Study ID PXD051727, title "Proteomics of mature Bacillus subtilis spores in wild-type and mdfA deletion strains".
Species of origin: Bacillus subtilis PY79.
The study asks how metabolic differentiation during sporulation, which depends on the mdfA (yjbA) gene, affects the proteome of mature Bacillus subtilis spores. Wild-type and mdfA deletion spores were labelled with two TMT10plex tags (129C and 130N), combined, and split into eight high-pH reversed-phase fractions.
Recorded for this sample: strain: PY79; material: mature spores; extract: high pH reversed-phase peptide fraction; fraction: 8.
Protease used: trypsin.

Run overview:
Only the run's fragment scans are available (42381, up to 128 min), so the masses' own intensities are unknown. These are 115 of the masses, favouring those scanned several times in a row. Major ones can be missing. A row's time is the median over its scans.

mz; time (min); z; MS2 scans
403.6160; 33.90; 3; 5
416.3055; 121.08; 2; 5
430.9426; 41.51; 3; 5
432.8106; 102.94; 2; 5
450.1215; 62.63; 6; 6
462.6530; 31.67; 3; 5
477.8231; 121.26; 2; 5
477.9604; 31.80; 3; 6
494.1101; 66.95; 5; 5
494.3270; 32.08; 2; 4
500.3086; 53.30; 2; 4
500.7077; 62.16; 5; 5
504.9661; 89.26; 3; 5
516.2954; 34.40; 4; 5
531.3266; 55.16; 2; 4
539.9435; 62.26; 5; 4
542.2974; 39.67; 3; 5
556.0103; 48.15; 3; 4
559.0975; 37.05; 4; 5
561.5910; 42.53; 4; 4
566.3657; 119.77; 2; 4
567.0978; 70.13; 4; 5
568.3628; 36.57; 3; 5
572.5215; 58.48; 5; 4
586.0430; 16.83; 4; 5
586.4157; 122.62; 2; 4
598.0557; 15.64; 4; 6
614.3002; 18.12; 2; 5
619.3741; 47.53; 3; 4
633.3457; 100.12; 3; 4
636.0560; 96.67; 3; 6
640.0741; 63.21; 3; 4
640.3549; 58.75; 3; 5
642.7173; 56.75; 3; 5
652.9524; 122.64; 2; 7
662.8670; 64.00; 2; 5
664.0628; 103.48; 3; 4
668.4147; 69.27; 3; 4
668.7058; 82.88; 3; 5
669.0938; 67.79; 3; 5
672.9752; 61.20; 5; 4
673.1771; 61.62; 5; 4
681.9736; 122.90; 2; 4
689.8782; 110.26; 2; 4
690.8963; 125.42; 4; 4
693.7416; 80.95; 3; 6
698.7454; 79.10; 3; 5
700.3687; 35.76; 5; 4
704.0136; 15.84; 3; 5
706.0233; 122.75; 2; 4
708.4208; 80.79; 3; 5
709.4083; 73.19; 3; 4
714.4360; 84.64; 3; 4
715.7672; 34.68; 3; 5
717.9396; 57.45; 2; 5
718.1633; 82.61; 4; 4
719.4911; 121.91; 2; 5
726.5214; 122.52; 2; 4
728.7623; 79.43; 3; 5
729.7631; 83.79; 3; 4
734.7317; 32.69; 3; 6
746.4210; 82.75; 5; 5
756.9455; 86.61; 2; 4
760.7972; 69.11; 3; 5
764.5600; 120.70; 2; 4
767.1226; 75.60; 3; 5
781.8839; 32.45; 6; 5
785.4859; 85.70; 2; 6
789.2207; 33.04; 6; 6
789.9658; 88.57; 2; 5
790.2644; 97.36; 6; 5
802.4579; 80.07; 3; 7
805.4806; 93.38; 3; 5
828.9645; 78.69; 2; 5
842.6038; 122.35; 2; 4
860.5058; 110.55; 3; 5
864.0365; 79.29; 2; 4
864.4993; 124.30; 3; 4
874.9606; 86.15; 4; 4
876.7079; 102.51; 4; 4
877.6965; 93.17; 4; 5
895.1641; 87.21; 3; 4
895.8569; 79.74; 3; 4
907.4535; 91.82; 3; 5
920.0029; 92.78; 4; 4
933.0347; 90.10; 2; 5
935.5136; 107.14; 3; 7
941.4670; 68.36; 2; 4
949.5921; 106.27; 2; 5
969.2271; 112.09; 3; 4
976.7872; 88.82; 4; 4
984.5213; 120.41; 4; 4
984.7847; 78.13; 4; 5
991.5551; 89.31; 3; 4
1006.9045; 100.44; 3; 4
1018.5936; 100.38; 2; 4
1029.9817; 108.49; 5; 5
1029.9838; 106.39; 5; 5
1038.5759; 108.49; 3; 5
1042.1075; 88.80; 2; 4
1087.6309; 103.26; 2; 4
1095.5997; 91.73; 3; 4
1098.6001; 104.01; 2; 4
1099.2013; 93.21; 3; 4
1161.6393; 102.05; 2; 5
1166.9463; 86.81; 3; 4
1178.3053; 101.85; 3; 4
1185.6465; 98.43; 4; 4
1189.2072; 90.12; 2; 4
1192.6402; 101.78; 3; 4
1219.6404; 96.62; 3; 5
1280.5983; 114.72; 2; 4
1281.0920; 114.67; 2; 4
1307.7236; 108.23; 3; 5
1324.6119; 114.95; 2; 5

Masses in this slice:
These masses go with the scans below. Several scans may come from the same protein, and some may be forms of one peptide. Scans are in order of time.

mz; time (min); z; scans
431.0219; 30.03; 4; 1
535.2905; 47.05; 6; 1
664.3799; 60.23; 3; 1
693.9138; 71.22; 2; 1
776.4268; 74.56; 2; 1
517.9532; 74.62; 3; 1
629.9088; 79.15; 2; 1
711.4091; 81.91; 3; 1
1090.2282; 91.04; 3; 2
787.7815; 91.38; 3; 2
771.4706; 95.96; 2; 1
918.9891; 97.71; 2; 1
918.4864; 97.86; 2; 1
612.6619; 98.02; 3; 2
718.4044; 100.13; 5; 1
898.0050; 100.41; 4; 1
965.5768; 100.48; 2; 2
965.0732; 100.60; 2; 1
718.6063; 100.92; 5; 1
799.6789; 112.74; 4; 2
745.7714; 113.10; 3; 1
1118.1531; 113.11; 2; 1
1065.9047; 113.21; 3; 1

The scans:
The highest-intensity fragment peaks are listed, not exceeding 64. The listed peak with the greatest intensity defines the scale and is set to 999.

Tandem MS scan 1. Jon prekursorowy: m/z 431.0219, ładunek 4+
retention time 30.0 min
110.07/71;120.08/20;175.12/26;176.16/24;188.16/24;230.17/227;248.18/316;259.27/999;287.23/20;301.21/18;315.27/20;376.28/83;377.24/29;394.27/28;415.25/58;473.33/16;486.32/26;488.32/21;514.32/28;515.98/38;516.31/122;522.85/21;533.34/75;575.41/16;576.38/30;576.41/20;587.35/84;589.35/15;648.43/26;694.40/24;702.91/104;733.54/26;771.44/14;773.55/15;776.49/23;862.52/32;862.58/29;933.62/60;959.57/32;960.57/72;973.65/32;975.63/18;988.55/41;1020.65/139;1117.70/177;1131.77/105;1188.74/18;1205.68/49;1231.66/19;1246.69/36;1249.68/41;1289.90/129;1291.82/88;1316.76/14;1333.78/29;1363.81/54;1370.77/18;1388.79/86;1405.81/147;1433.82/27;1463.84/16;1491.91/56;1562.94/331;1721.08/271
Putative peptide: (tmt)-FRAPSAEK(tmt)K(tmt)
Certainty: 0.99
Source protein: Iron-sulfur cluster carrier protein (salA, P50863)
Peak annotations:
110.07/71 ?;120.08/20 Imm-F;175.12/26 ?;176.16/24 ?;188.16/24 ?;230.17/227 cleaved tag;248.18/316 ?;259.27/999 ?;287.23/20 ?;301.21/18 ?;315.27/20 ?;376.28/83 y1;377.24/29 b1;394.27/28 ?;415.25/58 ?;473.33/16 ?;486.32/26 ?;488.32/21 ?;514.32/28 ?;515.98/38 ?;516.31/122 b2-NH3;522.85/21 ?;533.34/75 b2;575.41/16 ?;576.38/30 a3;576.41/20 ?;587.35/84 b3-NH3;589.35/15 ?;648.43/26 ?;694.40/24 ?;702.91/104 ?;733.54/26 y2;771.44/14 b5-NH3;773.55/15 ?;776.49/23 ?;862.52/32 ?;862.58/29 y3;933.62/60 y4;959.57/32 ?;960.57/72 ?;973.65/32 ?;975.63/18 ?;988.55/41 b7;1020.65/139 y5;1117.70/177 y6;1131.77/105 ?;1188.74/18 y7;1205.68/49 ?;1231.66/19 ?;1246.69/36 ?;1249.68/41 ?;1289.90/129 ?;1291.82/88 ?;1316.76/14 ?;1333.78/29 ?;1363.81/54 ?;1370.77/18 ?;1388.79/86 ?;1405.81/147 ?;1433.82/27 ?;1463.84/16 ?;1491.91/56 ?;1562.94/331 ?;1721.08/271 parent

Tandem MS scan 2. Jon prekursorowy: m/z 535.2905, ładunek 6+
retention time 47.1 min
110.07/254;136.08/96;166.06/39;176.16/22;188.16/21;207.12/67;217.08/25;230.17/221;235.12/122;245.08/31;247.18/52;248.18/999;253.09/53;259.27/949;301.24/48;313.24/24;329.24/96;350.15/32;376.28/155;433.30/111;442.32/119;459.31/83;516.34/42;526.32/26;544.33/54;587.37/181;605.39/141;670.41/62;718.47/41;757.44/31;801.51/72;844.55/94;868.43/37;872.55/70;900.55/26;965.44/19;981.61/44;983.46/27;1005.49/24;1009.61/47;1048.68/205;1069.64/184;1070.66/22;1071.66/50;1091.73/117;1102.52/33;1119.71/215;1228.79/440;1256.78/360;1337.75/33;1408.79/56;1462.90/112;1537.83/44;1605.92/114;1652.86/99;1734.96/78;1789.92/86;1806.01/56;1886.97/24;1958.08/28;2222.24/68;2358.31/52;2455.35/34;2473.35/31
Putative peptide: no reliable match

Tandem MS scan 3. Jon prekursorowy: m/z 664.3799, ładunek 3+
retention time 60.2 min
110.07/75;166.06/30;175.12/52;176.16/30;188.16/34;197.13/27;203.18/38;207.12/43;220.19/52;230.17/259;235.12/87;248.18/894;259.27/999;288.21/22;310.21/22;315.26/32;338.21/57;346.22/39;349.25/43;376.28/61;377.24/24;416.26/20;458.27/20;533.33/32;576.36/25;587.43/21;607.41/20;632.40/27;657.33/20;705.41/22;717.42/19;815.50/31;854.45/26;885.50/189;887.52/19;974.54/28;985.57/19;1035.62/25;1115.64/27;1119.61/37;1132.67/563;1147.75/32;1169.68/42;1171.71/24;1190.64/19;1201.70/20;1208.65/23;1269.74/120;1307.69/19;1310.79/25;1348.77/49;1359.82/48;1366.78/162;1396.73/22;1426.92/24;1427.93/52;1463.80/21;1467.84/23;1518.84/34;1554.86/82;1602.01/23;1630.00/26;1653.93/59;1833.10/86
Putative peptide: (tmt)-EIIVSTPHPT(-h2o)AAFVAAR
Certainty: 0.35
Not ruled out: (tmt)-DDSRRPFDK(tmt)QIR, probability 0.10
More than one peptide fits the precursor and some of the fragments.
Source protein: Iron-sulfur cluster carrier protein (salA, P50863), if the peptide is right
Peak annotations, taking the likeliest candidate:
110.07/75 Imm-H;166.06/30 ?;175.12/52 y1;176.16/30 ?;188.16/34 ?;197.13/27 ?;203.18/38 ?;207.12/43 ?;220.19/52 ?;230.17/259 cleaved tag;235.12/87 ?;248.18/894 ?;259.27/999 ?;288.21/22 ?;310.21/22 ?;315.26/32 ?;338.21/57 ?;346.22/39 ?;349.25/43 ?;376.28/61 ?;377.24/24 ?;416.26/20 y4;458.27/20 ?;533.33/32 ?;576.36/25 ?;587.43/21 ?;607.41/20 ?;632.40/27 ?;657.33/20 ?;705.41/22 y7;717.42/19 ?;815.50/31 ?;854.45/26 ?;885.50/189 y9;887.52/19 ?;974.54/28 ?;985.57/19 ?;1035.62/25 ?;1115.64/27 ?;1119.61/37 y11;1132.67/563 ?;1147.75/32 ?;1169.68/42 ?;1171.71/24 ?;1190.64/19 ?;1201.70/20 ?;1208.65/23 ?;1269.74/120 ?;1307.69/19 y13;1310.79/25 ?;1348.77/49 ?;1359.82/48 ?;1366.78/162 ?;1396.73/22 ?;1426.92/24 ?;1427.93/52 ?;1463.80/21 ?;1467.84/23 ?;1518.84/34 ?;1554.86/82 ?;1602.01/23 ?;1630.00/26 ?;1653.93/59 ?;1833.10/86 ?

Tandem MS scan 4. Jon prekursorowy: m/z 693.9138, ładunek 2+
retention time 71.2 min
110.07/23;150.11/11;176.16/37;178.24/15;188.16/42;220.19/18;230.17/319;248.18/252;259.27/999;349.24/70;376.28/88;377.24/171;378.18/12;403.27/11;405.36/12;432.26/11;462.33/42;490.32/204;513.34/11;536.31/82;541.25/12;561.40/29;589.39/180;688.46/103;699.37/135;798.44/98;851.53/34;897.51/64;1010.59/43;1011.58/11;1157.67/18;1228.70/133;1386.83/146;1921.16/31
Putative peptide: (tmt)-FLVVYC(cam)K(tmt)
Certainty: 0.99
Source protein: Uncharacterized protein YpzJ (ypzJ, C0H447)
Peak annotations:
110.07/23 ?;150.11/11 ?;176.16/37 ?;178.24/15 ?;188.16/42 ?;220.19/18 ?;230.17/319 cleaved tag;248.18/252 ?;259.27/999 ?;349.24/70 a1;376.28/88 y1;377.24/171 b1;378.18/12 ?;403.27/11 ?;405.36/12 ?;432.26/11 ?;462.33/42 a2;490.32/204 b2;513.34/11 ?;536.31/82 y2;541.25/12 ?;561.40/29 a3;589.39/180 b3;688.46/103 b4;699.37/135 y3;798.44/98 y4;851.53/34 b5;897.51/64 y5;1010.59/43 y6;1011.58/11 ?;1157.67/18 ?;1228.70/133 ?;1386.83/146 parent;1921.16/31 ?

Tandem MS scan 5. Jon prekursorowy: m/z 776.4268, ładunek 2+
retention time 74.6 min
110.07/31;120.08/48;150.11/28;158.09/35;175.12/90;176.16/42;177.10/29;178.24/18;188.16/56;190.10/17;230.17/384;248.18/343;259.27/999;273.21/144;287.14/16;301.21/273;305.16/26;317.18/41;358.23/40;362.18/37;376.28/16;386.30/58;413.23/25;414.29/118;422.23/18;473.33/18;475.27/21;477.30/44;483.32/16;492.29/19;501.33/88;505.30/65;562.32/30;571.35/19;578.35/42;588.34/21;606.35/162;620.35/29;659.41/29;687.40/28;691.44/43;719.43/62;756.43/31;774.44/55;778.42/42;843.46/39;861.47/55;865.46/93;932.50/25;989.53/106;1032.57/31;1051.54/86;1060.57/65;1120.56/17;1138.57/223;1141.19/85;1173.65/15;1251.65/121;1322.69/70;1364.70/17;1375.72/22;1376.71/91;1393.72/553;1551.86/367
Putative peptide: (tmt)-AISWSSAGALGFR
Certainty: 0.99
Source protein: Small ribosomal subunit protein uS11 (rpsK, P04969)
Peak annotations:
110.07/31 ?;120.08/48 Imm-F;150.11/28 ?;158.09/35 y1-NH3;175.12/90 y1;176.16/42 ?;177.10/29 ?;178.24/18 ?;188.16/56 ?;190.10/17 ?;230.17/384 cleaved tag;248.18/343 ?;259.27/999 ?;273.21/144 a1;287.14/16 int SAGA;301.21/273 b1;305.16/26 y2-NH3;317.18/41 ?;358.23/40 ?;362.18/37 y3-NH3;376.28/16 ?;386.30/58 a2;413.23/25 ?;414.29/118 b2;422.23/18 ?;473.33/18 a3;475.27/21 y4-NH3;477.30/44 ?;483.32/16 b3-H2O;492.29/19 y4;501.33/88 b3;505.30/65 ?;562.32/30 ?;571.35/19 ?;578.35/42 ?;588.34/21 ?;606.35/162 ?;620.35/29 y6;659.41/29 a4;687.40/28 b4;691.44/43 ?;719.43/62 ?;756.43/31 b5-H2O;774.44/55 b5;778.42/42 y8;843.46/39 b6-H2O;861.47/55 b6;865.46/93 y9;932.50/25 b7;989.53/106 b8;1032.57/31 a9;1051.54/86 y10;1060.57/65 b9;1120.56/17 y11-H2O;1138.57/223 y11;1141.19/85 ?;1173.65/15 b10;1251.65/121 y12;1322.69/70 ?;1364.70/17 ?;1375.72/22 ?;1376.71/91 ?;1393.72/553 ?;1551.86/367 ?

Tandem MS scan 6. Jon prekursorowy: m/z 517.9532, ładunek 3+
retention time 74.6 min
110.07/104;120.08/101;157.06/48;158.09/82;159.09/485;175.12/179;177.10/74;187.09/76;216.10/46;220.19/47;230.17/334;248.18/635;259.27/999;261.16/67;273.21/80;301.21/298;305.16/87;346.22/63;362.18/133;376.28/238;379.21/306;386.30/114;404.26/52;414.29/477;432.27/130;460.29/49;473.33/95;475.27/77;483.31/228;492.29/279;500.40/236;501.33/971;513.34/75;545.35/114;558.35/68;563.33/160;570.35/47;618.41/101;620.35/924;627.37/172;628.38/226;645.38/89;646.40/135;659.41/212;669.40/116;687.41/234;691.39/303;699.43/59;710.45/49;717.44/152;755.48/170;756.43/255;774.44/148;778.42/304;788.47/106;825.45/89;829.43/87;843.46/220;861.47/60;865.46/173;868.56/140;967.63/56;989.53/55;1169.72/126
Same neutral mass as scan 5, in a different charge state and at about the same time. The peaks in common include scan 5's b5, b6, b8, y1, y4, y6, y8 and y9.
Putative peptide: (tmt)-AISWSSAGALGFR
Certainty: 0.99
Source protein: Small ribosomal subunit protein uS11 (rpsK, P04969)
Peak annotations:
110.07/104 ?;120.08/101 Imm-F;157.06/48 ?;158.09/82 y1-NH3;159.09/485 Imm-W;175.12/179 y1;177.10/74 ?;187.09/76 ?;216.10/46 int SAG;220.19/47 ?;230.17/334 cleaved tag;248.18/635 ?;259.27/999 ?;261.16/67 ?;273.21/80 a1;301.21/298 b1;305.16/87 y2-NH3;346.22/63 ?;362.18/133 y3-NH3;376.28/238 ?;379.21/306 y3;386.30/114 a2;404.26/52 ?;414.29/477 b2;432.27/130 ?;460.29/49 ?;473.33/95 a3;475.27/77 y4-NH3;483.31/228 b3-H2O;492.29/279 y4;500.40/236 ?;501.33/971 b3;513.34/75 ?;545.35/114 ?;558.35/68 ?;563.33/160 y5;570.35/47 ?;618.41/101 ?;620.35/924 y6;627.37/172 ?;628.38/226 ?;645.38/89 ?;646.40/135 ?;659.41/212 a4;669.40/116 b4-H2O;687.41/234 b4;691.39/303 y7;699.43/59 ?;710.45/49 ?;717.44/152 ?;755.48/170 ?;756.43/255 b5-H2O;774.44/148 b5;778.42/304 y8;788.47/106 ?;825.45/89 ?;829.43/87 ?;843.46/220 b6-H2O;861.47/60 b6;865.46/173 y9;868.56/140 ?;967.63/56 ?;989.53/55 b8;1169.72/126 ?

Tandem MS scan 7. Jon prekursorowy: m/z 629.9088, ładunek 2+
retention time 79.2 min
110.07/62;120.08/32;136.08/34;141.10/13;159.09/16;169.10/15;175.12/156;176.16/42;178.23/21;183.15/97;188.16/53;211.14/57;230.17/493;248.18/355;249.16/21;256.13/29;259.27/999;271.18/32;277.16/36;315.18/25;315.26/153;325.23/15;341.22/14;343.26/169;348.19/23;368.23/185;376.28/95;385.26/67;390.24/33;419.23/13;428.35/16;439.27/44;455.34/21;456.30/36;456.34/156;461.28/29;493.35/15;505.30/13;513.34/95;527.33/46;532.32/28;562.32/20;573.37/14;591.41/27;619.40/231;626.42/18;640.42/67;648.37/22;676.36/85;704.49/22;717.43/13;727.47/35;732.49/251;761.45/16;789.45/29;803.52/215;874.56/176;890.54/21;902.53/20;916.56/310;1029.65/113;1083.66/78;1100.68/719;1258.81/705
Putative peptide: (tmt)-ILYLAAPIR
Certainty: 0.99
Source protein: Replicative helicase loader DnaI (dnaI, P06567)
Peak annotations:
110.07/62 ?;120.08/32 ?;136.08/34 Imm-Y;141.10/13 ?;159.09/16 ?;169.10/15 ?;175.12/156 y1;176.16/42 ?;178.23/21 ?;183.15/97 ?;188.16/53 ?;211.14/57 ?;230.17/493 cleaved tag;248.18/355 ?;249.16/21 ?;256.13/29 ?;259.27/999 ?;271.18/32 y2-NH3;277.16/36 ?;315.18/25 ?;315.26/153 a1;325.23/15 ?;341.22/14 ?;343.26/169 b1;348.19/23 int YLA;368.23/185 y3-NH3;376.28/95 ?;385.26/67 y3;390.24/33 int LYL;419.23/13 int YLAA;428.35/16 a2;439.27/44 y4-NH3;455.34/21 ?;456.30/36 y4;456.34/156 b2;461.28/29 int LYLA;493.35/15 ?;505.30/13 ?;513.34/95 ?;527.33/46 y5;532.32/28 ?;562.32/20 ?;573.37/14 ?;591.41/27 a3;619.40/231 b3;626.42/18 ?;640.42/67 y6;648.37/22 ?;676.36/85 ?;704.49/22 a4;717.43/13 ?;727.47/35 ?;732.49/251 b4;761.45/16 ?;789.45/29 ?;803.52/215 b5;874.56/176 b6;890.54/21 ?;902.53/20 ?;916.56/310 y8;1029.65/113 ?;1083.66/78 ?;1100.68/719 ?;1258.81/705 parent

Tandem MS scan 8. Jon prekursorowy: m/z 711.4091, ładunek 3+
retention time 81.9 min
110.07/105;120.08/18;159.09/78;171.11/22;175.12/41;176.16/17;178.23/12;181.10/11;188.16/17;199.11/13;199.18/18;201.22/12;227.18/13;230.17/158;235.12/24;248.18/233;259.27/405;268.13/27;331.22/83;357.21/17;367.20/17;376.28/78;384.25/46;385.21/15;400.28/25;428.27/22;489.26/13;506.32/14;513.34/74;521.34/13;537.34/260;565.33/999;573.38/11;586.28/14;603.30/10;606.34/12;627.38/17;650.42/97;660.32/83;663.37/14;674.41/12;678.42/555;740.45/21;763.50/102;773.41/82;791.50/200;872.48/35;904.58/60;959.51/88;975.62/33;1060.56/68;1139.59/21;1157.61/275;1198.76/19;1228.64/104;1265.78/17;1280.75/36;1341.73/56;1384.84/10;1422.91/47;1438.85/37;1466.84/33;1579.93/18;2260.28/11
Putative peptide: (tmt)-TPHLIIAPTSVLGNWQR
Certainty: 0.99
Source protein: Putative ATP-dependent helicase/translocase YwqA (ywqA, P94593)
Peak annotations:
110.07/105 Imm-H;120.08/18 ?;159.09/78 Imm-W;171.11/22 int LG;175.12/41 y1;176.16/17 ?;178.23/12 ?;181.10/11 int PT-H2O;188.16/17 ?;199.11/13 int PT;199.18/18 int LI-CO;201.22/12 ?;227.18/13 int LI;230.17/158 cleaved tag;235.12/24 int PH;248.18/233 ?;259.27/405 ?;268.13/27 ?;331.22/83 b1;357.21/17 int SVLG;367.20/17 ?;376.28/78 ?;384.25/46 ?;385.21/15 int PTSV;400.28/25 a2;428.27/22 b2;489.26/13 y3;506.32/14 ?;513.34/74 ?;521.34/13 ?;537.34/260 a3;565.33/999 b3;573.38/11 ?;586.28/14 y4-NH3;603.30/10 y4;606.34/12 ?;627.38/17 ?;650.42/97 a4;660.32/83 y5;663.37/14 ?;674.41/12 ?;678.42/555 b4;740.45/21 ?;763.50/102 a5;773.41/82 y6;791.50/200 b5;872.48/35 y7;904.58/60 b6;959.51/88 y8;975.62/33 b7;1060.56/68 y9;1139.59/21 y10-H2O;1157.61/275 y10;1198.76/19 ?;1228.64/104 y11;1265.78/17 ?;1280.75/36 ?;1341.73/56 y12;1384.84/10 ?;1422.91/47 ?;1438.85/37 ?;1466.84/33 ?;1579.93/18 ?;2260.28/11 ?

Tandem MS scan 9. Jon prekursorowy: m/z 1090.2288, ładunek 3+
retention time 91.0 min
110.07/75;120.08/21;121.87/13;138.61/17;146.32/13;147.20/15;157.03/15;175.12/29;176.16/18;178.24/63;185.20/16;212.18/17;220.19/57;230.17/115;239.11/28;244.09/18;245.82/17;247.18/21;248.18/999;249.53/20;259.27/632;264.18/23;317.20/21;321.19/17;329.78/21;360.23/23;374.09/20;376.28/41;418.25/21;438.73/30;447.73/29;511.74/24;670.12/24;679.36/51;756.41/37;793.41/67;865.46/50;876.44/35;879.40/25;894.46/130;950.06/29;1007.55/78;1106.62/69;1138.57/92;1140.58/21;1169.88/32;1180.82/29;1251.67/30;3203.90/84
Putative peptide: (tmt)-STFNNTIVTITDTHGNAISWSSAGALGFR as its M+1 isotope
Certainty: 0.85
Source protein: Small ribosomal subunit protein uS11 (rpsK, P04969)
Peak annotations:
110.07/75 Imm-H;120.08/21 Imm-F;121.87/13 ?;138.61/17 ?;146.32/13 ?;147.20/15 ?;157.03/15 ?;175.12/29 y1;176.16/18 ?;178.24/63 ?;185.20/16 ?;212.18/17 ?;220.19/57 ?;230.17/115 cleaved tag;239.11/28 ?;244.09/18 ?;245.82/17 ?;247.18/21 ?;248.18/999 ?;249.53/20 ?;259.27/632 ?;264.18/23 ?;317.20/21 b1;321.19/17 ?;329.78/21 ?;360.23/23 ?;374.09/20 ?;376.28/41 ?;418.25/21 b2;438.73/30 ?;447.73/29 ?;511.74/24 ?;670.12/24 ?;679.36/51 b4;756.41/37 ?;793.41/67 b5;865.46/50 y9;876.44/35 b6-H2O;879.40/25 ?;894.46/130 b6;950.06/29 ?;1007.55/78 b7;1106.62/69 b8;1138.57/92 y11;1140.58/21 ?;1169.88/32 ?;1180.82/29 ?;1251.67/30 y12;3203.90/84 ?

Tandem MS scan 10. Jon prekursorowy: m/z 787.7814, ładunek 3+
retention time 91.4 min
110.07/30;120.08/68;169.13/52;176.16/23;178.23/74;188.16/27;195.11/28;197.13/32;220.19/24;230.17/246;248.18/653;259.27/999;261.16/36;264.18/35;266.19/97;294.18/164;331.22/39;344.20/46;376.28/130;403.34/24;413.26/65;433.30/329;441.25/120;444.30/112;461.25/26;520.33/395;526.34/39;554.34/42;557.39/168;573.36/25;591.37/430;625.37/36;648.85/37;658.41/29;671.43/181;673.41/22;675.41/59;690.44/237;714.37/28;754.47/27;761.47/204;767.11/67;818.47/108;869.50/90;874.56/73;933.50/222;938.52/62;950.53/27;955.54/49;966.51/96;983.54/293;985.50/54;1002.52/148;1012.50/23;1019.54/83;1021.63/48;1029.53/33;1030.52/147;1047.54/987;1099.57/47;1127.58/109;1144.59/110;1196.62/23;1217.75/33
Putative peptide: (tmt)-TLLNM(ox)DNPPVFLAVASGK(tmt)
Certainty: 0.99
Source protein: Iron-sulfur cluster carrier protein (salA, P50863)
Peak annotations:
110.07/30 ?;120.08/68 Imm-F;169.13/52 int PV-CO;176.16/23 ?;178.23/74 ?;188.16/27 ?;195.11/28 int PP;197.13/32 int PV;220.19/24 ?;230.17/246 cleaved tag;248.18/653 ?;259.27/999 ?;261.16/36 int FL;264.18/35 ?;266.19/97 ?;294.18/164 int PPV;331.22/39 b1;344.20/46 int PVF;376.28/130 y1;403.34/24 ?;413.26/65 ?;433.30/329 y2;441.25/120 int PPVF;444.30/112 b2;461.25/26 ?;520.33/395 y3;526.34/39 ?;554.34/42 int PPVFL;557.39/168 b3;573.36/25 y4-H2O;591.37/430 y4;625.37/36 int PPVFLA;648.85/37 ?;658.41/29 ?;671.43/181 b4;673.41/22 y5-NH3;675.41/59 ?;690.44/237 y5;714.37/28 ?;754.47/27 b5-CH4SO;761.47/204 y6;767.11/67 ?;818.47/108 b5;869.50/90 b6-CH4SO;874.56/73 y7;933.50/222 b6;938.52/62 ?;950.53/27 ?;955.54/49 ?;966.51/96 ?;983.54/293 b7-CH4SO;985.50/54 ?;1002.52/148 ?;1012.50/23 ?;1019.54/83 a7;1021.63/48 y8;1029.53/33 b7-H2O;1030.52/147 b7-NH3;1047.54/987 b7;1099.57/47 ?;1127.58/109 ?;1144.59/110 b8;1196.62/23 ?;1217.75/33 y10

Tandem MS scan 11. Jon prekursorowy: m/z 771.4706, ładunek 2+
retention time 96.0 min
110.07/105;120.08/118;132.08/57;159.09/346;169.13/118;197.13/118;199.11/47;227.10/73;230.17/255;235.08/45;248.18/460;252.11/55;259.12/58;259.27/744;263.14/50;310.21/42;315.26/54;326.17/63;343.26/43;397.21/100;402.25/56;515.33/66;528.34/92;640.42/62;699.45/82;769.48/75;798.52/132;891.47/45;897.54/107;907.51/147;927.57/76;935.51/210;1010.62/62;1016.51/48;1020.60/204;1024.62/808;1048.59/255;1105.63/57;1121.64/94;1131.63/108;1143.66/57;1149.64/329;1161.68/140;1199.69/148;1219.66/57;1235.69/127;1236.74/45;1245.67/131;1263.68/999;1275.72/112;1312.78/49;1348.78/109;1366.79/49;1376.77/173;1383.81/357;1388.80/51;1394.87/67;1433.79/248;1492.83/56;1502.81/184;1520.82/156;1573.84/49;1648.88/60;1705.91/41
Putative peptide: (tmt)-IGQLQQLIRPF
Certainty: 0.75
Source protein: Putative ATP-dependent helicase/translocase YwqA (ywqA, P94593), if the peptide is right
Peak annotations:
110.07/105 ?;120.08/118 Imm-F;132.08/57 ?;159.09/346 ?;169.13/118 ?;197.13/118 ?;199.11/47 ?;227.10/73 ?;230.17/255 cleaved tag;235.08/45 ?;248.18/460 ?;252.11/55 ?;259.12/58 ?;259.27/744 ?;263.14/50 y2;310.21/42 ?;315.26/54 a1;326.17/63 ?;343.26/43 b1;397.21/100 ?;402.25/56 ?;515.33/66 ?;528.34/92 b3;640.42/62 ?;699.45/82 ?;769.48/75 b5;798.52/132 ?;891.47/45 ?;897.54/107 b6;907.51/147 ?;927.57/76 ?;935.51/210 ?;1010.62/62 b7;1016.51/48 ?;1020.60/204 ?;1024.62/808 ?;1048.59/255 ?;1105.63/57 ?;1121.64/94 ?;1131.63/108 ?;1143.66/57 ?;1149.64/329 ?;1161.68/140 ?;1199.69/148 y10;1219.66/57 ?;1235.69/127 ?;1236.74/45 ?;1245.67/131 ?;1263.68/999 ?;1275.72/112 ?;1312.78/49 ?;1348.78/109 ?;1366.79/49 ?;1376.77/173 ?;1383.81/357 ?;1388.80/51 ?;1394.87/67 ?;1433.79/248 ?;1492.83/56 ?;1502.81/184 ?;1520.82/156 ?;1573.84/49 ?;1648.88/60 ?;1705.91/41 ?

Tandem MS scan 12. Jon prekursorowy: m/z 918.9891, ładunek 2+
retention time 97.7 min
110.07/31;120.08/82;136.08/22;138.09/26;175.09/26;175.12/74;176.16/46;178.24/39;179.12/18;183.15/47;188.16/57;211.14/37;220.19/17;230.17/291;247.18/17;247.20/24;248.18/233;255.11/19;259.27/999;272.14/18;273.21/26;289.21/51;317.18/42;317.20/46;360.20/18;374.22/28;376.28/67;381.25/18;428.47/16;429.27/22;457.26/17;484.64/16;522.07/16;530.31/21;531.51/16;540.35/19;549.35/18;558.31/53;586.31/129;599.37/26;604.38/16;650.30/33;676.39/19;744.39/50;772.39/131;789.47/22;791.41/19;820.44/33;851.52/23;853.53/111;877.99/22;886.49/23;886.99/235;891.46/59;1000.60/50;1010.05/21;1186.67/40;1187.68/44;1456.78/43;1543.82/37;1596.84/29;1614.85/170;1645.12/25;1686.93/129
Putative peptide: (tmt)-SGM(ox)EWFPLLGLANR as its M+1 isotope
Certainty: 0.90
Source protein: RNA-binding protein YlxQ (rulQ, P32729)
Peak annotations:
110.07/31 ?;120.08/82 Imm-F;136.08/22 ?;138.09/26 ?;175.09/26 ?;175.12/74 y1;176.16/46 ?;178.24/39 ?;179.12/18 ?;183.15/47 ?;188.16/57 ?;211.14/37 ?;220.19/17 ?;230.17/291 cleaved tag;247.18/17 ?;247.20/24 ?;248.18/233 ?;255.11/19 ?;259.27/999 ?;272.14/18 y2-NH3;273.21/26 ?;289.21/51 a1;317.18/42 ?;317.20/46 b1;360.20/18 y3;374.22/28 b2;376.28/67 ?;381.25/18 ?;428.47/16 ?;429.27/22 ?;457.26/17 b3-CH4SO;484.64/16 ?;522.07/16 ?;530.31/21 y5;531.51/16 ?;540.35/19 ?;549.35/18 ?;558.31/53 ?;586.31/129 b4-CH4SO;599.37/26 ?;604.38/16 ?;650.30/33 b4;676.39/19 ?;744.39/50 ?;772.39/131 b5-CH4SO;789.47/22 ?;791.41/19 ?;820.44/33 ?;851.52/23 ?;853.53/111 y8;877.99/22 ?;886.49/23 parent-CH4SO^2;886.99/235 parent-CH4SO^2 isotope;891.46/59 ?;1000.60/50 y9;1010.05/21 ?;1186.67/40 y10;1187.68/44 y10 isotope;1456.78/43 ?;1543.82/37 ?;1596.84/29 ?;1614.85/170 ?;1645.12/25 ?;1686.93/129 ?

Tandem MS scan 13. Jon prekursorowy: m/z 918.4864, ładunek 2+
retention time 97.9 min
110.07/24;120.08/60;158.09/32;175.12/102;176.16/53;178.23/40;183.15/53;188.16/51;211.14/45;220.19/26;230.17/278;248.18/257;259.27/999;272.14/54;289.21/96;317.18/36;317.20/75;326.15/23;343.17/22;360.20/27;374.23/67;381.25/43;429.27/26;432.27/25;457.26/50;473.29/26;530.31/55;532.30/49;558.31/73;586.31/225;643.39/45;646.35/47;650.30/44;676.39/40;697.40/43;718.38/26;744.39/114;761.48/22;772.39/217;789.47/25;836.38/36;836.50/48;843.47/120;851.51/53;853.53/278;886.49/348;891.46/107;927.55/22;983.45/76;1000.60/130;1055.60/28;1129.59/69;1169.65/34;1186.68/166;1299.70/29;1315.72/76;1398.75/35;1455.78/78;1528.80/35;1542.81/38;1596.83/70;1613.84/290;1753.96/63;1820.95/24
Putative peptide: (tmt)-SGM(ox)EWFPLLGLANR
Certainty: 0.99
Source protein: RNA-binding protein YlxQ (rulQ, P32729)
Peak annotations:
110.07/24 ?;120.08/60 Imm-F;158.09/32 y1-NH3;175.12/102 y1;176.16/53 ?;178.23/40 ?;183.15/53 ?;188.16/51 ?;211.14/45 ?;220.19/26 ?;230.17/278 cleaved tag;248.18/257 ?;259.27/999 ?;272.14/54 y2-NH3;289.21/96 a1;317.18/36 ?;317.20/75 b1;326.15/23 ?;343.17/22 y3-NH3;360.20/27 y3;374.23/67 b2;381.25/43 int PLLG;429.27/26 ?;432.27/25 ?;457.26/50 b3-CH4SO;473.29/26 y4;530.31/55 y5;532.30/49 ?;558.31/73 ?;586.31/225 b4-CH4SO;643.39/45 y6;646.35/47 ?;650.30/44 b4;676.39/40 ?;697.40/43 ?;718.38/26 ?;744.39/114 ?;761.48/22 ?;772.39/217 b5-CH4SO;789.47/25 ?;836.38/36 b5;836.50/48 y8-NH3;843.47/120 ?;851.51/53 ?;853.53/278 y8;886.49/348 parent-CH4SO^2;891.46/107 ?;927.55/22 ?;983.45/76 b6;1000.60/130 y9;1055.60/28 ?;1129.59/69 b8-CH4SO;1169.65/34 y10-NH3;1186.68/166 y10;1299.70/29 b10-CH4SO;1315.72/76 y11;1398.75/35 y12-CH4SO;1455.78/78 y13-CH4SO;1528.80/35 ?;1542.81/38 ?;1596.83/70 ?;1613.84/290 ?;1753.96/63 ?;1820.95/24 ?

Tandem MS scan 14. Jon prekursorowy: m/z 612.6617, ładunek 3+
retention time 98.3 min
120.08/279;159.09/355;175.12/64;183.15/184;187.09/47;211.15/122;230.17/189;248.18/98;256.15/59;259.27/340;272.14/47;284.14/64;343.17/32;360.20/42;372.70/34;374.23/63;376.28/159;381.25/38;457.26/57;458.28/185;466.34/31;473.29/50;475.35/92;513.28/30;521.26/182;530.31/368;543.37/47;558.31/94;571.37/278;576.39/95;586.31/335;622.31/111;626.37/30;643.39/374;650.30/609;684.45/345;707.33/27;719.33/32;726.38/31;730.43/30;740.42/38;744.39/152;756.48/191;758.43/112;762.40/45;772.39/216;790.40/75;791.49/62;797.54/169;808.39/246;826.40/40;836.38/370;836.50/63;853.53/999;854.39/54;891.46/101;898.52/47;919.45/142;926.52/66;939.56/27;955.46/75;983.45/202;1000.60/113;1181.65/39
Same neutral mass as scan 13, in a different charge state and at about the same time. Shared peaks include that scan's b6, y1, y3, y4, y5, y6, y8 and y9.
Putative peptide: (tmt)-SGM(ox)EWFPLLGLANR
Certainty: 0.99
Source protein: RNA-binding protein YlxQ (rulQ, P32729)
Peak annotations:
120.08/279 Imm-F;159.09/355 Imm-W;175.12/64 y1;183.15/184 int PL-CO;187.09/47 ?;211.15/122 int PL;230.17/189 cleaved tag;248.18/98 ?;256.15/59 ?;259.27/340 ?;272.14/47 y2-NH3;284.14/64 ?;343.17/32 y3-NH3;360.20/42 y3;372.70/34 ?;374.23/63 b2;376.28/159 ?;381.25/38 int PLLG;457.26/57 b3-CH4SO;458.28/185 ?;466.34/31 ?;473.29/50 y4;475.35/92 ?;513.28/30 y5-NH3;521.26/182 b3;530.31/368 y5;543.37/47 ?;558.31/94 ?;571.37/278 ?;576.39/95 ?;586.31/335 b4-CH4SO;622.31/111 a4;626.37/30 y6-NH3;643.39/374 y6;650.30/609 b4;684.45/345 ?;707.33/27 ?;719.33/32 ?;726.38/31 ?;730.43/30 ?;740.42/38 ?;744.39/152 ?;756.48/191 y7;758.43/112 ?;762.40/45 ?;772.39/216 b5-CH4SO;790.40/75 ?;791.49/62 ?;797.54/169 ?;808.39/246 a5;826.40/40 ?;836.38/370 b5;836.50/63 y8-NH3;853.53/999 y8;854.39/54 ?;891.46/101 ?;898.52/47 ?;919.45/142 b6-CH4SO;926.52/66 ?;939.56/27 ?;955.46/75 a6;983.45/202 b6;1000.60/113 y9;1181.65/39 ?

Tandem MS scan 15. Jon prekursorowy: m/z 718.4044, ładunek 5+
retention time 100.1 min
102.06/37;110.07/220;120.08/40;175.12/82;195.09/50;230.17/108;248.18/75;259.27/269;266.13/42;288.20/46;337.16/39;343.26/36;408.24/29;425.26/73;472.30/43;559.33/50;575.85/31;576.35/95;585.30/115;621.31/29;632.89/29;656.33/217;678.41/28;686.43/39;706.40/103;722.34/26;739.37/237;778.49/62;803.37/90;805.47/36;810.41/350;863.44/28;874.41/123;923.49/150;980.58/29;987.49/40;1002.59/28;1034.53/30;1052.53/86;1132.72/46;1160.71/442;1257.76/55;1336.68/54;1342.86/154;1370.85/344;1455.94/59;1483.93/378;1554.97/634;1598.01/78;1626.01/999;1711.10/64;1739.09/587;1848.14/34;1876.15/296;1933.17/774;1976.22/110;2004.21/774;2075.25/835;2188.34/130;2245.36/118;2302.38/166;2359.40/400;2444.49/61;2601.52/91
Putative peptide: (tmt)-IESFPK(tmt)PIIAAIHGAALGGGLELAM(ox)AC(cam)HIR
Certainty: 0.99
Source protein: Probable enoyl-CoA hydratase (fadB, P94549)
Peak annotations:
102.06/37 Imm-E;110.07/220 Imm-H;120.08/40 Imm-F;175.12/82 y1;195.09/50 int HG;230.17/108 cleaved tag;248.18/75 ?;259.27/269 ?;266.13/42 int HGA;288.20/46 y2;337.16/39 int HGAA;343.26/36 b1;408.24/29 y3-NH3;425.26/73 y3;472.30/43 b2;559.33/50 b3;575.85/31 ?;576.35/95 ?;585.30/115 y4;621.31/29 ?;632.89/29 ?;656.33/217 y5;678.41/28 a4;686.43/39 ?;706.40/103 b4;722.34/26 ?;739.37/237 y6-CH4SO;778.49/62 ?;803.37/90 y6;805.47/36 ?;810.41/350 y7-CH4SO;863.44/28 ?;874.41/123 y7;923.49/150 y8-CH4SO;980.58/29 ?;987.49/40 y8;1002.59/28 ?;1034.53/30 ?;1052.53/86 y9-CH4SO;1132.72/46 a6;1160.71/442 b6;1257.76/55 b7;1336.68/54 y13-CH4SO;1342.86/154 a8;1370.85/344 b8;1455.94/59 a9;1483.93/378 b9;1554.97/634 b10;1598.01/78 a11;1626.01/999 b11;1711.10/64 a12;1739.09/587 b12;1848.14/34 ?;1876.15/296 b13;1933.17/774 b14;1976.22/110 a15;2004.21/774 b15;2075.25/835 b16;2188.34/130 b17;2245.36/118 b18;2302.38/166 b19;2359.40/400 b20;2444.49/61 ?;2601.52/91 b22

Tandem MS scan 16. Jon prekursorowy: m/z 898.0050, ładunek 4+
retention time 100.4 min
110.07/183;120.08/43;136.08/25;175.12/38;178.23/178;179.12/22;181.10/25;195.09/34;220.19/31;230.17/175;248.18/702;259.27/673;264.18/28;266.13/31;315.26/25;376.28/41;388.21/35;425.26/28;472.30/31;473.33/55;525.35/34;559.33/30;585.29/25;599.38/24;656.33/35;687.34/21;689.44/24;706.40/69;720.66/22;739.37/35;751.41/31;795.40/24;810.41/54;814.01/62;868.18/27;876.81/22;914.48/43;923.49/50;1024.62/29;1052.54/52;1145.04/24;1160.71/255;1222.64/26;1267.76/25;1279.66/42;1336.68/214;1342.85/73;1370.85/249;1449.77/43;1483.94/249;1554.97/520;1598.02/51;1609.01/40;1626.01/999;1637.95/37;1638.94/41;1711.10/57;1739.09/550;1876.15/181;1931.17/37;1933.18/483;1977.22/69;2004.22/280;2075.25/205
Putative peptide: (tmt)-IESFPK(tmt)PIIAAIHGAALGGGLELAM(ox)AC(cam)HIR as its M+1 isotope
Certainty: 0.99
Source protein: Probable enoyl-CoA hydratase (fadB, P94549)
Peak annotations:
110.07/183 Imm-H;120.08/43 Imm-F;136.08/25 ?;175.12/38 y1;178.23/178 ?;179.12/22 ?;181.10/25 ?;195.09/34 int HG;220.19/31 ?;230.17/175 cleaved tag;248.18/702 ?;259.27/673 ?;264.18/28 ?;266.13/31 int HGA;315.26/25 a1;376.28/41 ?;388.21/35 ?;425.26/28 y3;472.30/31 b2;473.33/55 ?;525.35/34 ?;559.33/30 b3;585.29/25 y4;599.38/24 ?;656.33/35 y5;687.34/21 ?;689.44/24 ?;706.40/69 b4;720.66/22 ?;739.37/35 y6-CH4SO;751.41/31 ?;795.40/24 ?;810.41/54 y7-CH4SO;814.01/62 ?;868.18/27 ?;876.81/22 ?;914.48/43 ?;923.49/50 y8-CH4SO;1024.62/29 ?;1052.54/52 y9-CH4SO;1145.04/24 ?;1160.71/255 b6;1222.64/26 y11-CH4SO;1267.76/25 ?;1279.66/42 y12-CH4SO;1336.68/214 y13-CH4SO;1342.85/73 a8;1370.85/249 b8;1449.77/43 y14-CH4SO;1483.94/249 b9;1554.97/520 b10;1598.02/51 a11;1609.01/40 ?;1626.01/999 b11;1637.95/37 ?;1638.94/41 ?;1711.10/57 a12;1739.09/550 b12;1876.15/181 b13;1931.17/37 ?;1933.18/483 b14;1977.22/69 ?;2004.22/280 b15;2075.25/205 b16

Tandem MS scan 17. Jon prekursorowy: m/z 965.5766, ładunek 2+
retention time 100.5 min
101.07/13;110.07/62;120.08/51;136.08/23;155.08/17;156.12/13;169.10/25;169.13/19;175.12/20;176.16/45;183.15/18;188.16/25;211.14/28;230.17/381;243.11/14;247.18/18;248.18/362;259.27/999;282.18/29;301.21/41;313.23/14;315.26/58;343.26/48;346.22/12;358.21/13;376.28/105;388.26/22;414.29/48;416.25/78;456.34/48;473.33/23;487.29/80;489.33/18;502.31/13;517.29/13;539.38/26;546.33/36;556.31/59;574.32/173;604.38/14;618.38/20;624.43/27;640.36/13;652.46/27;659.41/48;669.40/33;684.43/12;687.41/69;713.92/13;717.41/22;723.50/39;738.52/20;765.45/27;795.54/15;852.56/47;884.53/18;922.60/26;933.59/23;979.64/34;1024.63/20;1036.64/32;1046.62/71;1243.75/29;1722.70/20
Putative peptide: (tmt)-WASIPVPAIFQNK(tmt) as its M+1 isotope
Certainty: 0.99
Source protein: Stage II sporulation protein E (spoIIE, P37475)
Peak annotations:
101.07/13 Imm-Q;110.07/62 ?;120.08/51 Imm-F;136.08/23 ?;155.08/17 ?;156.12/13 ?;169.10/25 ?;169.13/19 ?;175.12/20 ?;176.16/45 ?;183.15/18 ?;188.16/25 ?;211.14/28 ?;230.17/381 cleaved tag;243.11/14 ?;247.18/18 ?;248.18/362 ?;259.27/999 ?;282.18/29 int PAI;301.21/41 ?;313.23/14 ?;315.26/58 ?;343.26/48 ?;346.22/12 ?;358.21/13 ?;376.28/105 y1;388.26/22 a1;414.29/48 ?;416.25/78 b1;456.34/48 ?;473.33/23 ?;487.29/80 b2;489.33/18 ?;502.31/13 ?;517.29/13 ?;539.38/26 ?;546.33/36 a3;556.31/59 b3-H2O;574.32/173 b3;604.38/14 ?;618.38/20 y3;624.43/27 ?;640.36/13 ?;652.46/27 ?;659.41/48 a4;669.40/33 b4-H2O;684.43/12 ?;687.41/69 b4;713.92/13 ?;717.41/22 ?;723.50/39 ?;738.52/20 ?;765.45/27 y4;795.54/15 ?;852.56/47 ?;884.53/18 ?;922.60/26 ?;933.59/23 ?;979.64/34 ?;1024.63/20 ?;1036.64/32 ?;1046.62/71 y7;1243.75/29 ?;1722.70/20 ?

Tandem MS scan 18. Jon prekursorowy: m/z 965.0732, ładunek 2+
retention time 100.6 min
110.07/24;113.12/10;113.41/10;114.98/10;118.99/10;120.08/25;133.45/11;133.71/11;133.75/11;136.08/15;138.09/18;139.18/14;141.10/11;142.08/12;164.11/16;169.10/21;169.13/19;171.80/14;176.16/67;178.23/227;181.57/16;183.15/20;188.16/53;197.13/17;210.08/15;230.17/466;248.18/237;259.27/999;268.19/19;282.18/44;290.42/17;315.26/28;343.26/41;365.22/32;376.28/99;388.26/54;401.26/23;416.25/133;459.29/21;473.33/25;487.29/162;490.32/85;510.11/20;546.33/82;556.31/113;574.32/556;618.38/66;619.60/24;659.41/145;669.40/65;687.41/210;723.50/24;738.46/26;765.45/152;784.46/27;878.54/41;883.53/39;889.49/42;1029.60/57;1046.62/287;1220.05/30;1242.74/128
Putative peptide: (tmt)-WASIPVPAIFQNK(tmt)
Certainty: 0.99
Source protein: Stage II sporulation protein E (spoIIE, P37475)
Peak annotations:
110.07/24 ?;113.12/10 ?;113.41/10 ?;114.98/10 ?;118.99/10 ?;120.08/25 Imm-F;133.45/11 ?;133.71/11 ?;133.75/11 ?;136.08/15 ?;138.09/18 ?;139.18/14 ?;141.10/11 int PA-CO;142.08/12 ?;164.11/16 ?;169.10/21 int PA;169.13/19 int PV-CO;171.80/14 ?;176.16/67 ?;178.23/227 ?;181.57/16 ?;183.15/20 ?;188.16/53 ?;197.13/17 int PV;210.08/15 ?;230.17/466 cleaved tag;248.18/237 ?;259.27/999 ?;268.19/19 ?;282.18/44 int PAI;290.42/17 ?;315.26/28 ?;343.26/41 ?;365.22/32 int PVPA;376.28/99 y1;388.26/54 a1;401.26/23 ?;416.25/133 b1;459.29/21 a2;473.33/25 ?;487.29/162 b2;490.32/85 y2;510.11/20 ?;546.33/82 a3;556.31/113 b3-H2O;574.32/556 b3;618.38/66 y3;619.60/24 ?;659.41/145 a4;669.40/65 b4-H2O;687.41/210 b4;723.50/24 ?;738.46/26 ?;765.45/152 y4;784.46/27 b5;878.54/41 y5;883.53/39 b6;889.49/42 ?;1029.60/57 y7-NH3;1046.62/287 y7;1220.05/30 ?;1242.74/128 y9

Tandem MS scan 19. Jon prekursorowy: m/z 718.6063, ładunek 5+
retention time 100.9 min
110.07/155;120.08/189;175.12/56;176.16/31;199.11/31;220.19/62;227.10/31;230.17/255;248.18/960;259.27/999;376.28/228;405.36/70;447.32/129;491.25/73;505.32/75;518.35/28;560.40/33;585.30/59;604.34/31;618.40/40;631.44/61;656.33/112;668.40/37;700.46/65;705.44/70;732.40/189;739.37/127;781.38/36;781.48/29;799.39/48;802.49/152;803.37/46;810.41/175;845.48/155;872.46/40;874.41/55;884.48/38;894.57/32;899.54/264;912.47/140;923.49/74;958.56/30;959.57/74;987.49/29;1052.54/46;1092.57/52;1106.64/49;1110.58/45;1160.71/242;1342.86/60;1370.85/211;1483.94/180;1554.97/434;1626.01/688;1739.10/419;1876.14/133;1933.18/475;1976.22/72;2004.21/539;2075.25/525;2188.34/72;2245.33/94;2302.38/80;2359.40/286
Putative peptide: (tmt)-IESFPK(tmt)PIIAAIHGAALGGGLELAM(ox)AC(cam)HIR as its M+1 isotope
Certainty: 0.99
Source protein: Probable enoyl-CoA hydratase (fadB, P94549)
Peak annotations:
110.07/155 Imm-H;120.08/189 Imm-F;175.12/56 y1;176.16/31 ?;199.11/31 ?;220.19/62 ?;227.10/31 ?;230.17/255 cleaved tag;248.18/960 ?;259.27/999 ?;376.28/228 ?;405.36/70 ?;447.32/129 ?;491.25/73 ?;505.32/75 ?;518.35/28 ?;560.40/33 ?;585.30/59 y4;604.34/31 ?;618.40/40 ?;631.44/61 ?;656.33/112 y5;668.40/37 ?;700.46/65 ?;705.44/70 ?;732.40/189 ?;739.37/127 y6-CH4SO;781.38/36 ?;781.48/29 ?;799.39/48 ?;802.49/152 ?;803.37/46 y6;810.41/175 y7-CH4SO;845.48/155 ?;872.46/40 ?;874.41/55 y7;884.48/38 ?;894.57/32 ?;899.54/264 ?;912.47/140 ?;923.49/74 y8-CH4SO;958.56/30 ?;959.57/74 ?;987.49/29 y8;1052.54/46 y9-CH4SO;1092.57/52 ?;1106.64/49 ?;1110.58/45 ?;1160.71/242 b6;1342.86/60 a8;1370.85/211 b8;1483.94/180 b9;1554.97/434 b10;1626.01/688 b11;1739.10/419 b12;1876.14/133 b13;1933.18/475 b14;1976.22/72 a15;2004.21/539 b15;2075.25/525 b16;2188.34/72 b17;2245.33/94 ?;2302.38/80 b19;2359.40/286 b20

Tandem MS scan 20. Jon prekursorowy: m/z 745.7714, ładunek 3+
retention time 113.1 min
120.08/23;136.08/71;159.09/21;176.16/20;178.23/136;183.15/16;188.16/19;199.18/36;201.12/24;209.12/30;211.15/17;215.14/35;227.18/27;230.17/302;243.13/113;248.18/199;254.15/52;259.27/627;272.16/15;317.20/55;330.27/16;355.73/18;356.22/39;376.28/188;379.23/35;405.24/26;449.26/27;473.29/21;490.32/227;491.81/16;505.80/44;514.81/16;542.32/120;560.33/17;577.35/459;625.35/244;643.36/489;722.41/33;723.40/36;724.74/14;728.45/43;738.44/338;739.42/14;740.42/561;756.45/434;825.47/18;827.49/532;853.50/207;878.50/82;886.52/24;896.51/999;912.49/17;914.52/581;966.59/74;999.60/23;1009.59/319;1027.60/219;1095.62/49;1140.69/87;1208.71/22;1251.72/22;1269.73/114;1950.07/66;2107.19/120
Putative peptide: (tmt)-SPQTLASLLELLYSNK(tmt)
Certainty: 0.99
Source protein: Probable enoyl-CoA hydratase (fadB, P94549)
Peak annotations:
120.08/23 ?;136.08/71 Imm-Y;159.09/21 ?;176.16/20 ?;178.23/136 ?;183.15/16 ?;188.16/19 ?;199.18/36 int LL-CO;201.12/24 int SL;209.12/30 ?;211.15/17 ?;215.14/35 int TL;227.18/27 int LL;230.17/302 cleaved tag;243.13/113 int LE;248.18/199 ?;254.15/52 int LAS-H2O;259.27/627 ?;272.16/15 int LAS;317.20/55 b1;330.27/16 ?;355.73/18 ?;356.22/39 int LLE;376.28/188 y1;379.23/35 ?;405.24/26 ?;449.26/27 ?;473.29/21 y2-NH3;490.32/227 y2;491.81/16 ?;505.80/44 ?;514.81/16 ?;542.32/120 b3;560.33/17 y3-NH3;577.35/459 y3;625.35/244 b4-H2O;643.36/489 b4;722.41/33 y4-H2O;723.40/36 y4-NH3;724.74/14 ?;728.45/43 a5;738.44/338 b5-H2O;739.42/14 b5-NH3;740.42/561 y4;756.45/434 b5;825.47/18 ?;827.49/532 b6;853.50/207 y5;878.50/82 ?;886.52/24 a7;896.51/999 b7-H2O;912.49/17 ?;914.52/581 b7;966.59/74 y6;999.60/23 a8;1009.59/319 b8-H2O;1027.60/219 b8;1095.62/49 y7;1140.69/87 b9;1208.71/22 y8;1251.72/22 b10-H2O;1269.73/114 b10;1950.07/66 ?;2107.19/120 ?

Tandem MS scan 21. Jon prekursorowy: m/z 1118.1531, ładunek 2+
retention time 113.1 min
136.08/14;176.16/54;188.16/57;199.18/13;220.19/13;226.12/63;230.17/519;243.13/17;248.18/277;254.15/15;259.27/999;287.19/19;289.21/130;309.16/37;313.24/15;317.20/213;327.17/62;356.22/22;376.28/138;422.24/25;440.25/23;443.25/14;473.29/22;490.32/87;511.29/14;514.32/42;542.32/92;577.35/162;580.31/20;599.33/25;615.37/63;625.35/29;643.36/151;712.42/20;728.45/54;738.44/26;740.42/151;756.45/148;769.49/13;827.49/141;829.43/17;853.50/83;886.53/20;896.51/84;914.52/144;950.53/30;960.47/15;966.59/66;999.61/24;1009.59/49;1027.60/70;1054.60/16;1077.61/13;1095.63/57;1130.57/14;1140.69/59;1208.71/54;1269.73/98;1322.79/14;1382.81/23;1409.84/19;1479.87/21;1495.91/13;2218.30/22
The same neutral mass as scan 20, in a different charge state and at about the same time. Recurring here: that scan's y1, y2, y3, y4, y5, y6, y7 and y8.
Putative peptide: (tmt)-SPQTLASLLELLYSNK(tmt)
Certainty: 0.99
Source protein: Probable enoyl-CoA hydratase (fadB, P94549)
Peak annotations:
136.08/14 Imm-Y;176.16/54 ?;188.16/57 ?;199.18/13 ?;220.19/13 ?;226.12/63 int PQ;230.17/519 cleaved tag;243.13/17 int LE;248.18/277 ?;254.15/15 ?;259.27/999 ?;287.19/19 ?;289.21/130 a1;309.16/37 int PQT-H2O;313.24/15 ?;317.20/213 b1;327.17/62 int PQT;356.22/22 int LLE;376.28/138 y1;422.24/25 ?;440.25/23 int PQTL;443.25/14 int SLLE;473.29/22 y2-NH3;490.32/87 y2;511.29/14 int PQTLA;514.32/42 a3;542.32/92 b3;577.35/162 y3;580.31/20 ?;599.33/25 ?;615.37/63 a4;625.35/29 b4-H2O;643.36/151 b4;712.42/20 ?;728.45/54 a5;738.44/26 b5-H2O;740.42/151 y4;756.45/148 b5;769.49/13 ?;827.49/141 b6;829.43/17 ?;853.50/83 y5;886.53/20 a7;896.51/84 b7-H2O;914.52/144 b7;950.53/30 ?;960.47/15 ?;966.59/66 y6;999.61/24 a8;1009.59/49 b8-H2O;1027.60/70 b8;1054.60/16 ?;1077.61/13 y7-H2O;1095.63/57 y7;1130.57/14 ?;1140.69/59 b9;1208.71/54 y8;1269.73/98 b10;1322.79/14 ?;1382.81/23 b11;1409.84/19 ?;1479.87/21 y11;1495.91/13 b12;2218.30/22 ?

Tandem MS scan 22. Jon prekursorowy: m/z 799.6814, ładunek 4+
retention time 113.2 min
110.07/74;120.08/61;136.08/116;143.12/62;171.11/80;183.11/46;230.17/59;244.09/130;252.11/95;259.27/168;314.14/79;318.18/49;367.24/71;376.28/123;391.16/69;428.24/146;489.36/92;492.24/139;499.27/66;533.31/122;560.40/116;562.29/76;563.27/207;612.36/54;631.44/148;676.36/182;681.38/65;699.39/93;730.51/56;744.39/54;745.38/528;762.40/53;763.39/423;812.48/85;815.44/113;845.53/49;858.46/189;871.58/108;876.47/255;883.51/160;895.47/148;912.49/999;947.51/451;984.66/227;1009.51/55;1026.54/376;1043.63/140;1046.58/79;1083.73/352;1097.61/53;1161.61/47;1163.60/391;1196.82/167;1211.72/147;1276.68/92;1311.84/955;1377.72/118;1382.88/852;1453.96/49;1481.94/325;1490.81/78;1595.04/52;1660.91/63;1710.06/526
Putative peptide: (tmt)-M(ox)N(deam)AISLAVDQFVAVLTIHNPPANALSSR
Certainty: 0.99
Source protein: Probable enoyl-CoA hydratase (fadB, P94549)
Peak annotations:
110.07/74 Imm-H;120.08/61 Imm-F;136.08/116 ?;143.12/62 int AV-CO;171.11/80 int AV;183.11/46 ?;230.17/59 cleaved tag;244.09/130 int DQ;252.11/95 int HN;259.27/168 ?;314.14/79 ?;318.18/49 int FVA;367.24/71 ?;376.28/123 ?;391.16/69 int DQF;428.24/146 b2-CH4SO;489.36/92 ?;492.24/139 b2;499.27/66 b3-CH4SO;533.31/122 y5;560.40/116 ?;562.29/76 ?;563.27/207 b3;612.36/54 b4-CH4SO;631.44/148 ?;676.36/182 b4;681.38/65 ?;699.39/93 b5-CH4SO;730.51/56 ?;744.39/54 ?;745.38/528 b5-H2O;762.40/53 ?;763.39/423 b5;812.48/85 b6-CH4SO;815.44/113 y8;845.53/49 ?;858.46/189 b6-H2O;871.58/108 ?;876.47/255 b6;883.51/160 b7-CH4SO;895.47/148 y9-NH3;912.49/999 y9;947.51/451 b7;984.66/227 ?;1009.51/55 y10-NH3;1026.54/376 y10;1043.63/140 ?;1046.58/79 b8;1083.73/352 ?;1097.61/53 b9-CH4SO;1161.61/47 b9;1163.60/391 y11;1196.82/167 ?;1211.72/147 ?;1276.68/92 y12;1311.84/955 ?;1377.72/118 y13;1382.88/852 ?;1453.96/49 ?;1481.94/325 ?;1490.81/78 y14;1595.04/52 ?;1660.91/63 y16;1710.06/526 ?

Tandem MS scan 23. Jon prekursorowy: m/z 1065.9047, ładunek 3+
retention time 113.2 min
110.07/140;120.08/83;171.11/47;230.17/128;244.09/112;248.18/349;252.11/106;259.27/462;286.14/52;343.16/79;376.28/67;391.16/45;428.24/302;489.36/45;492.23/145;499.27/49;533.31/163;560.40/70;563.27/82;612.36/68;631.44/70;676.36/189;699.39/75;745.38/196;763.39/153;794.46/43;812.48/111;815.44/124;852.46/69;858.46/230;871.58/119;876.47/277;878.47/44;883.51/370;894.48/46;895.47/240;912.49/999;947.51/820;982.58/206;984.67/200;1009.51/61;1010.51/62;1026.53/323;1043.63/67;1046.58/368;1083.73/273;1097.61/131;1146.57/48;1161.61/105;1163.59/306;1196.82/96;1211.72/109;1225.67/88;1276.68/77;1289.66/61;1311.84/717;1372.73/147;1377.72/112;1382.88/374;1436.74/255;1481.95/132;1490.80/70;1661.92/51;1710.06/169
Same neutral mass as scan 22, in a different charge state and at about the same time. Shared peaks include scan 22's y5, y8, y9, y10, y11, y12, y13 and y14.
Putative peptide: (tmt)-M(ox)N(deam)AISLAVDQFVAVLTIHNPPANALSSR
Certainty: 0.99
Source protein: Probable enoyl-CoA hydratase (fadB, P94549)
Peak annotations:
110.07/140 Imm-H;120.08/83 Imm-F;171.11/47 int AV;230.17/128 cleaved tag;244.09/112 int DQ;248.18/349 ?;252.11/106 int HN;259.27/462 ?;286.14/52 int AVD;343.16/79 int VDQ;376.28/67 ?;391.16/45 int DQF;428.24/302 b2-CH4SO;489.36/45 ?;492.23/145 b2;499.27/49 b3-CH4SO;533.31/163 y5;560.40/70 ?;563.27/82 b3;612.36/68 b4-CH4SO;631.44/70 ?;676.36/189 b4;699.39/75 b5-CH4SO;745.38/196 b5-H2O;763.39/153 b5;794.46/43 ?;812.48/111 b6-CH4SO;815.44/124 y8;852.46/69 ?;858.46/230 b6-H2O;871.58/119 ?;876.47/277 b6;878.47/44 ?;883.51/370 b7-CH4SO;894.48/46 y9-H2O;895.47/240 y9-NH3;912.49/999 y9;947.51/820 b7;982.58/206 b8-CH4SO;984.67/200 ?;1009.51/61 y10-NH3;1010.51/62 ?;1026.53/323 y10;1043.63/67 ?;1046.58/368 b8;1083.73/273 ?;1097.61/131 b9-CH4SO;1146.57/48 y11-NH3;1161.61/105 b9;1163.59/306 y11;1196.82/96 ?;1211.72/109 ?;1225.67/88 b10-CH4SO;1276.68/77 y12;1289.66/61 b10;1311.84/717 ?;1372.73/147 b11-CH4SO;1377.72/112 y13;1382.88/374 ?;1436.74/255 b11;1481.95/132 ?;1490.80/70 y14;1661.92/51 ?;1710.06/169 ?

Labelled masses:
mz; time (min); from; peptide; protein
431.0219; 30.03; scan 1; (tmt)-FRAPSAEK(tmt)K(tmt); salA
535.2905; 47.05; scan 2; unassigned; -
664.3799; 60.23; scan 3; (tmt)-EIIVSTPHPT(-h2o)AAFVAAR (only a guess); salA, if the peptide is right
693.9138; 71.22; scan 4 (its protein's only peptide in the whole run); (tmt)-FLVVYC(cam)K(tmt); ypzJ (rests on one peptide)
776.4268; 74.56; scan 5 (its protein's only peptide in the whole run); (tmt)-AISWSSAGALGFR; rpsK (rests on one peptide)
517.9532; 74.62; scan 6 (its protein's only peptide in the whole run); (tmt)-AISWSSAGALGFR; rpsK (rests on one peptide)
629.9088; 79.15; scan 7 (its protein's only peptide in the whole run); (tmt)-ILYLAAPIR; dnaI (rests on one peptide)
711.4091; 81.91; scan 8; (tmt)-TPHLIIAPTSVLGNWQR; ywqA
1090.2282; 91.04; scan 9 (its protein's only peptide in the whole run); (tmt)-STFNNTIVTITDTHGNAISWSSAGALGFR as its M+1 isotope; rpsK (rests on one peptide)
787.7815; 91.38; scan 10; (tmt)-TLLNM(ox)DNPPVFLAVASGK(tmt); salA
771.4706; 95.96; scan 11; (tmt)-IGQLQQLIRPF (uncertain); ywqA, if the peptide is right
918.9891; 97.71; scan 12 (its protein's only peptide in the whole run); (tmt)-SGM(ox)EWFPLLGLANR as its M+1 isotope; rulQ (rests on one peptide)
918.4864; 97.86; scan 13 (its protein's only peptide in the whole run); (tmt)-SGM(ox)EWFPLLGLANR; rulQ (rests on one peptide)
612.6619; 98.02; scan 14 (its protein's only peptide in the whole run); (tmt)-SGM(ox)EWFPLLGLANR; rulQ (rests on one peptide)
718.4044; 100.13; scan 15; (tmt)-IESFPK(tmt)PIIAAIHGAALGGGLELAM(ox)AC(cam)HIR; fadB
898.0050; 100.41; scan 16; (tmt)-IESFPK(tmt)PIIAAIHGAALGGGLELAM(ox)AC(cam)HIR as its M+1 isotope; fadB
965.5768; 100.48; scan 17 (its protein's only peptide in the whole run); (tmt)-WASIPVPAIFQNK(tmt) as its M+1 isotope; spoIIE (rests on one peptide)
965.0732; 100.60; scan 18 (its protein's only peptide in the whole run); (tmt)-WASIPVPAIFQNK(tmt); spoIIE (rests on one peptide)
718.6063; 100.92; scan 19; (tmt)-IESFPK(tmt)PIIAAIHGAALGGGLELAM(ox)AC(cam)HIR as its M+1 isotope; fadB
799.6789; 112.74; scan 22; (tmt)-M(ox)N(deam)AISLAVDQFVAVLTIHNPPANALSSR; fadB
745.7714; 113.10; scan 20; (tmt)-SPQTLASLLELLYSNK(tmt); fadB
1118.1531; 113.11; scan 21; (tmt)-SPQTLASLLELLYSNK(tmt); fadB
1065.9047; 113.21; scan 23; (tmt)-M(ox)N(deam)AISLAVDQFVAVLTIHNPPANALSSR; fadB

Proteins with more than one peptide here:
- Scans 1 and 10: 2 peptides of Iron-sulfur cluster carrier protein (salA, P50863). These scans cover residues 89-115 of its 352 residues. Scan 3 may belong here too.
- Scans 5, 6 and 9: 2 peptides of Small ribosomal subunit protein uS11 (rpsK, P04969). These scans cover residues 27-55 of its 131 residues.
- Scans 15, 16, 19, 20, 21, 22 and 23: 3 peptides of Probable enoyl-CoA hydratase (fadB, P94549). These scans cover residues 1-28, 90-119 and 201-216 of its 258 residues.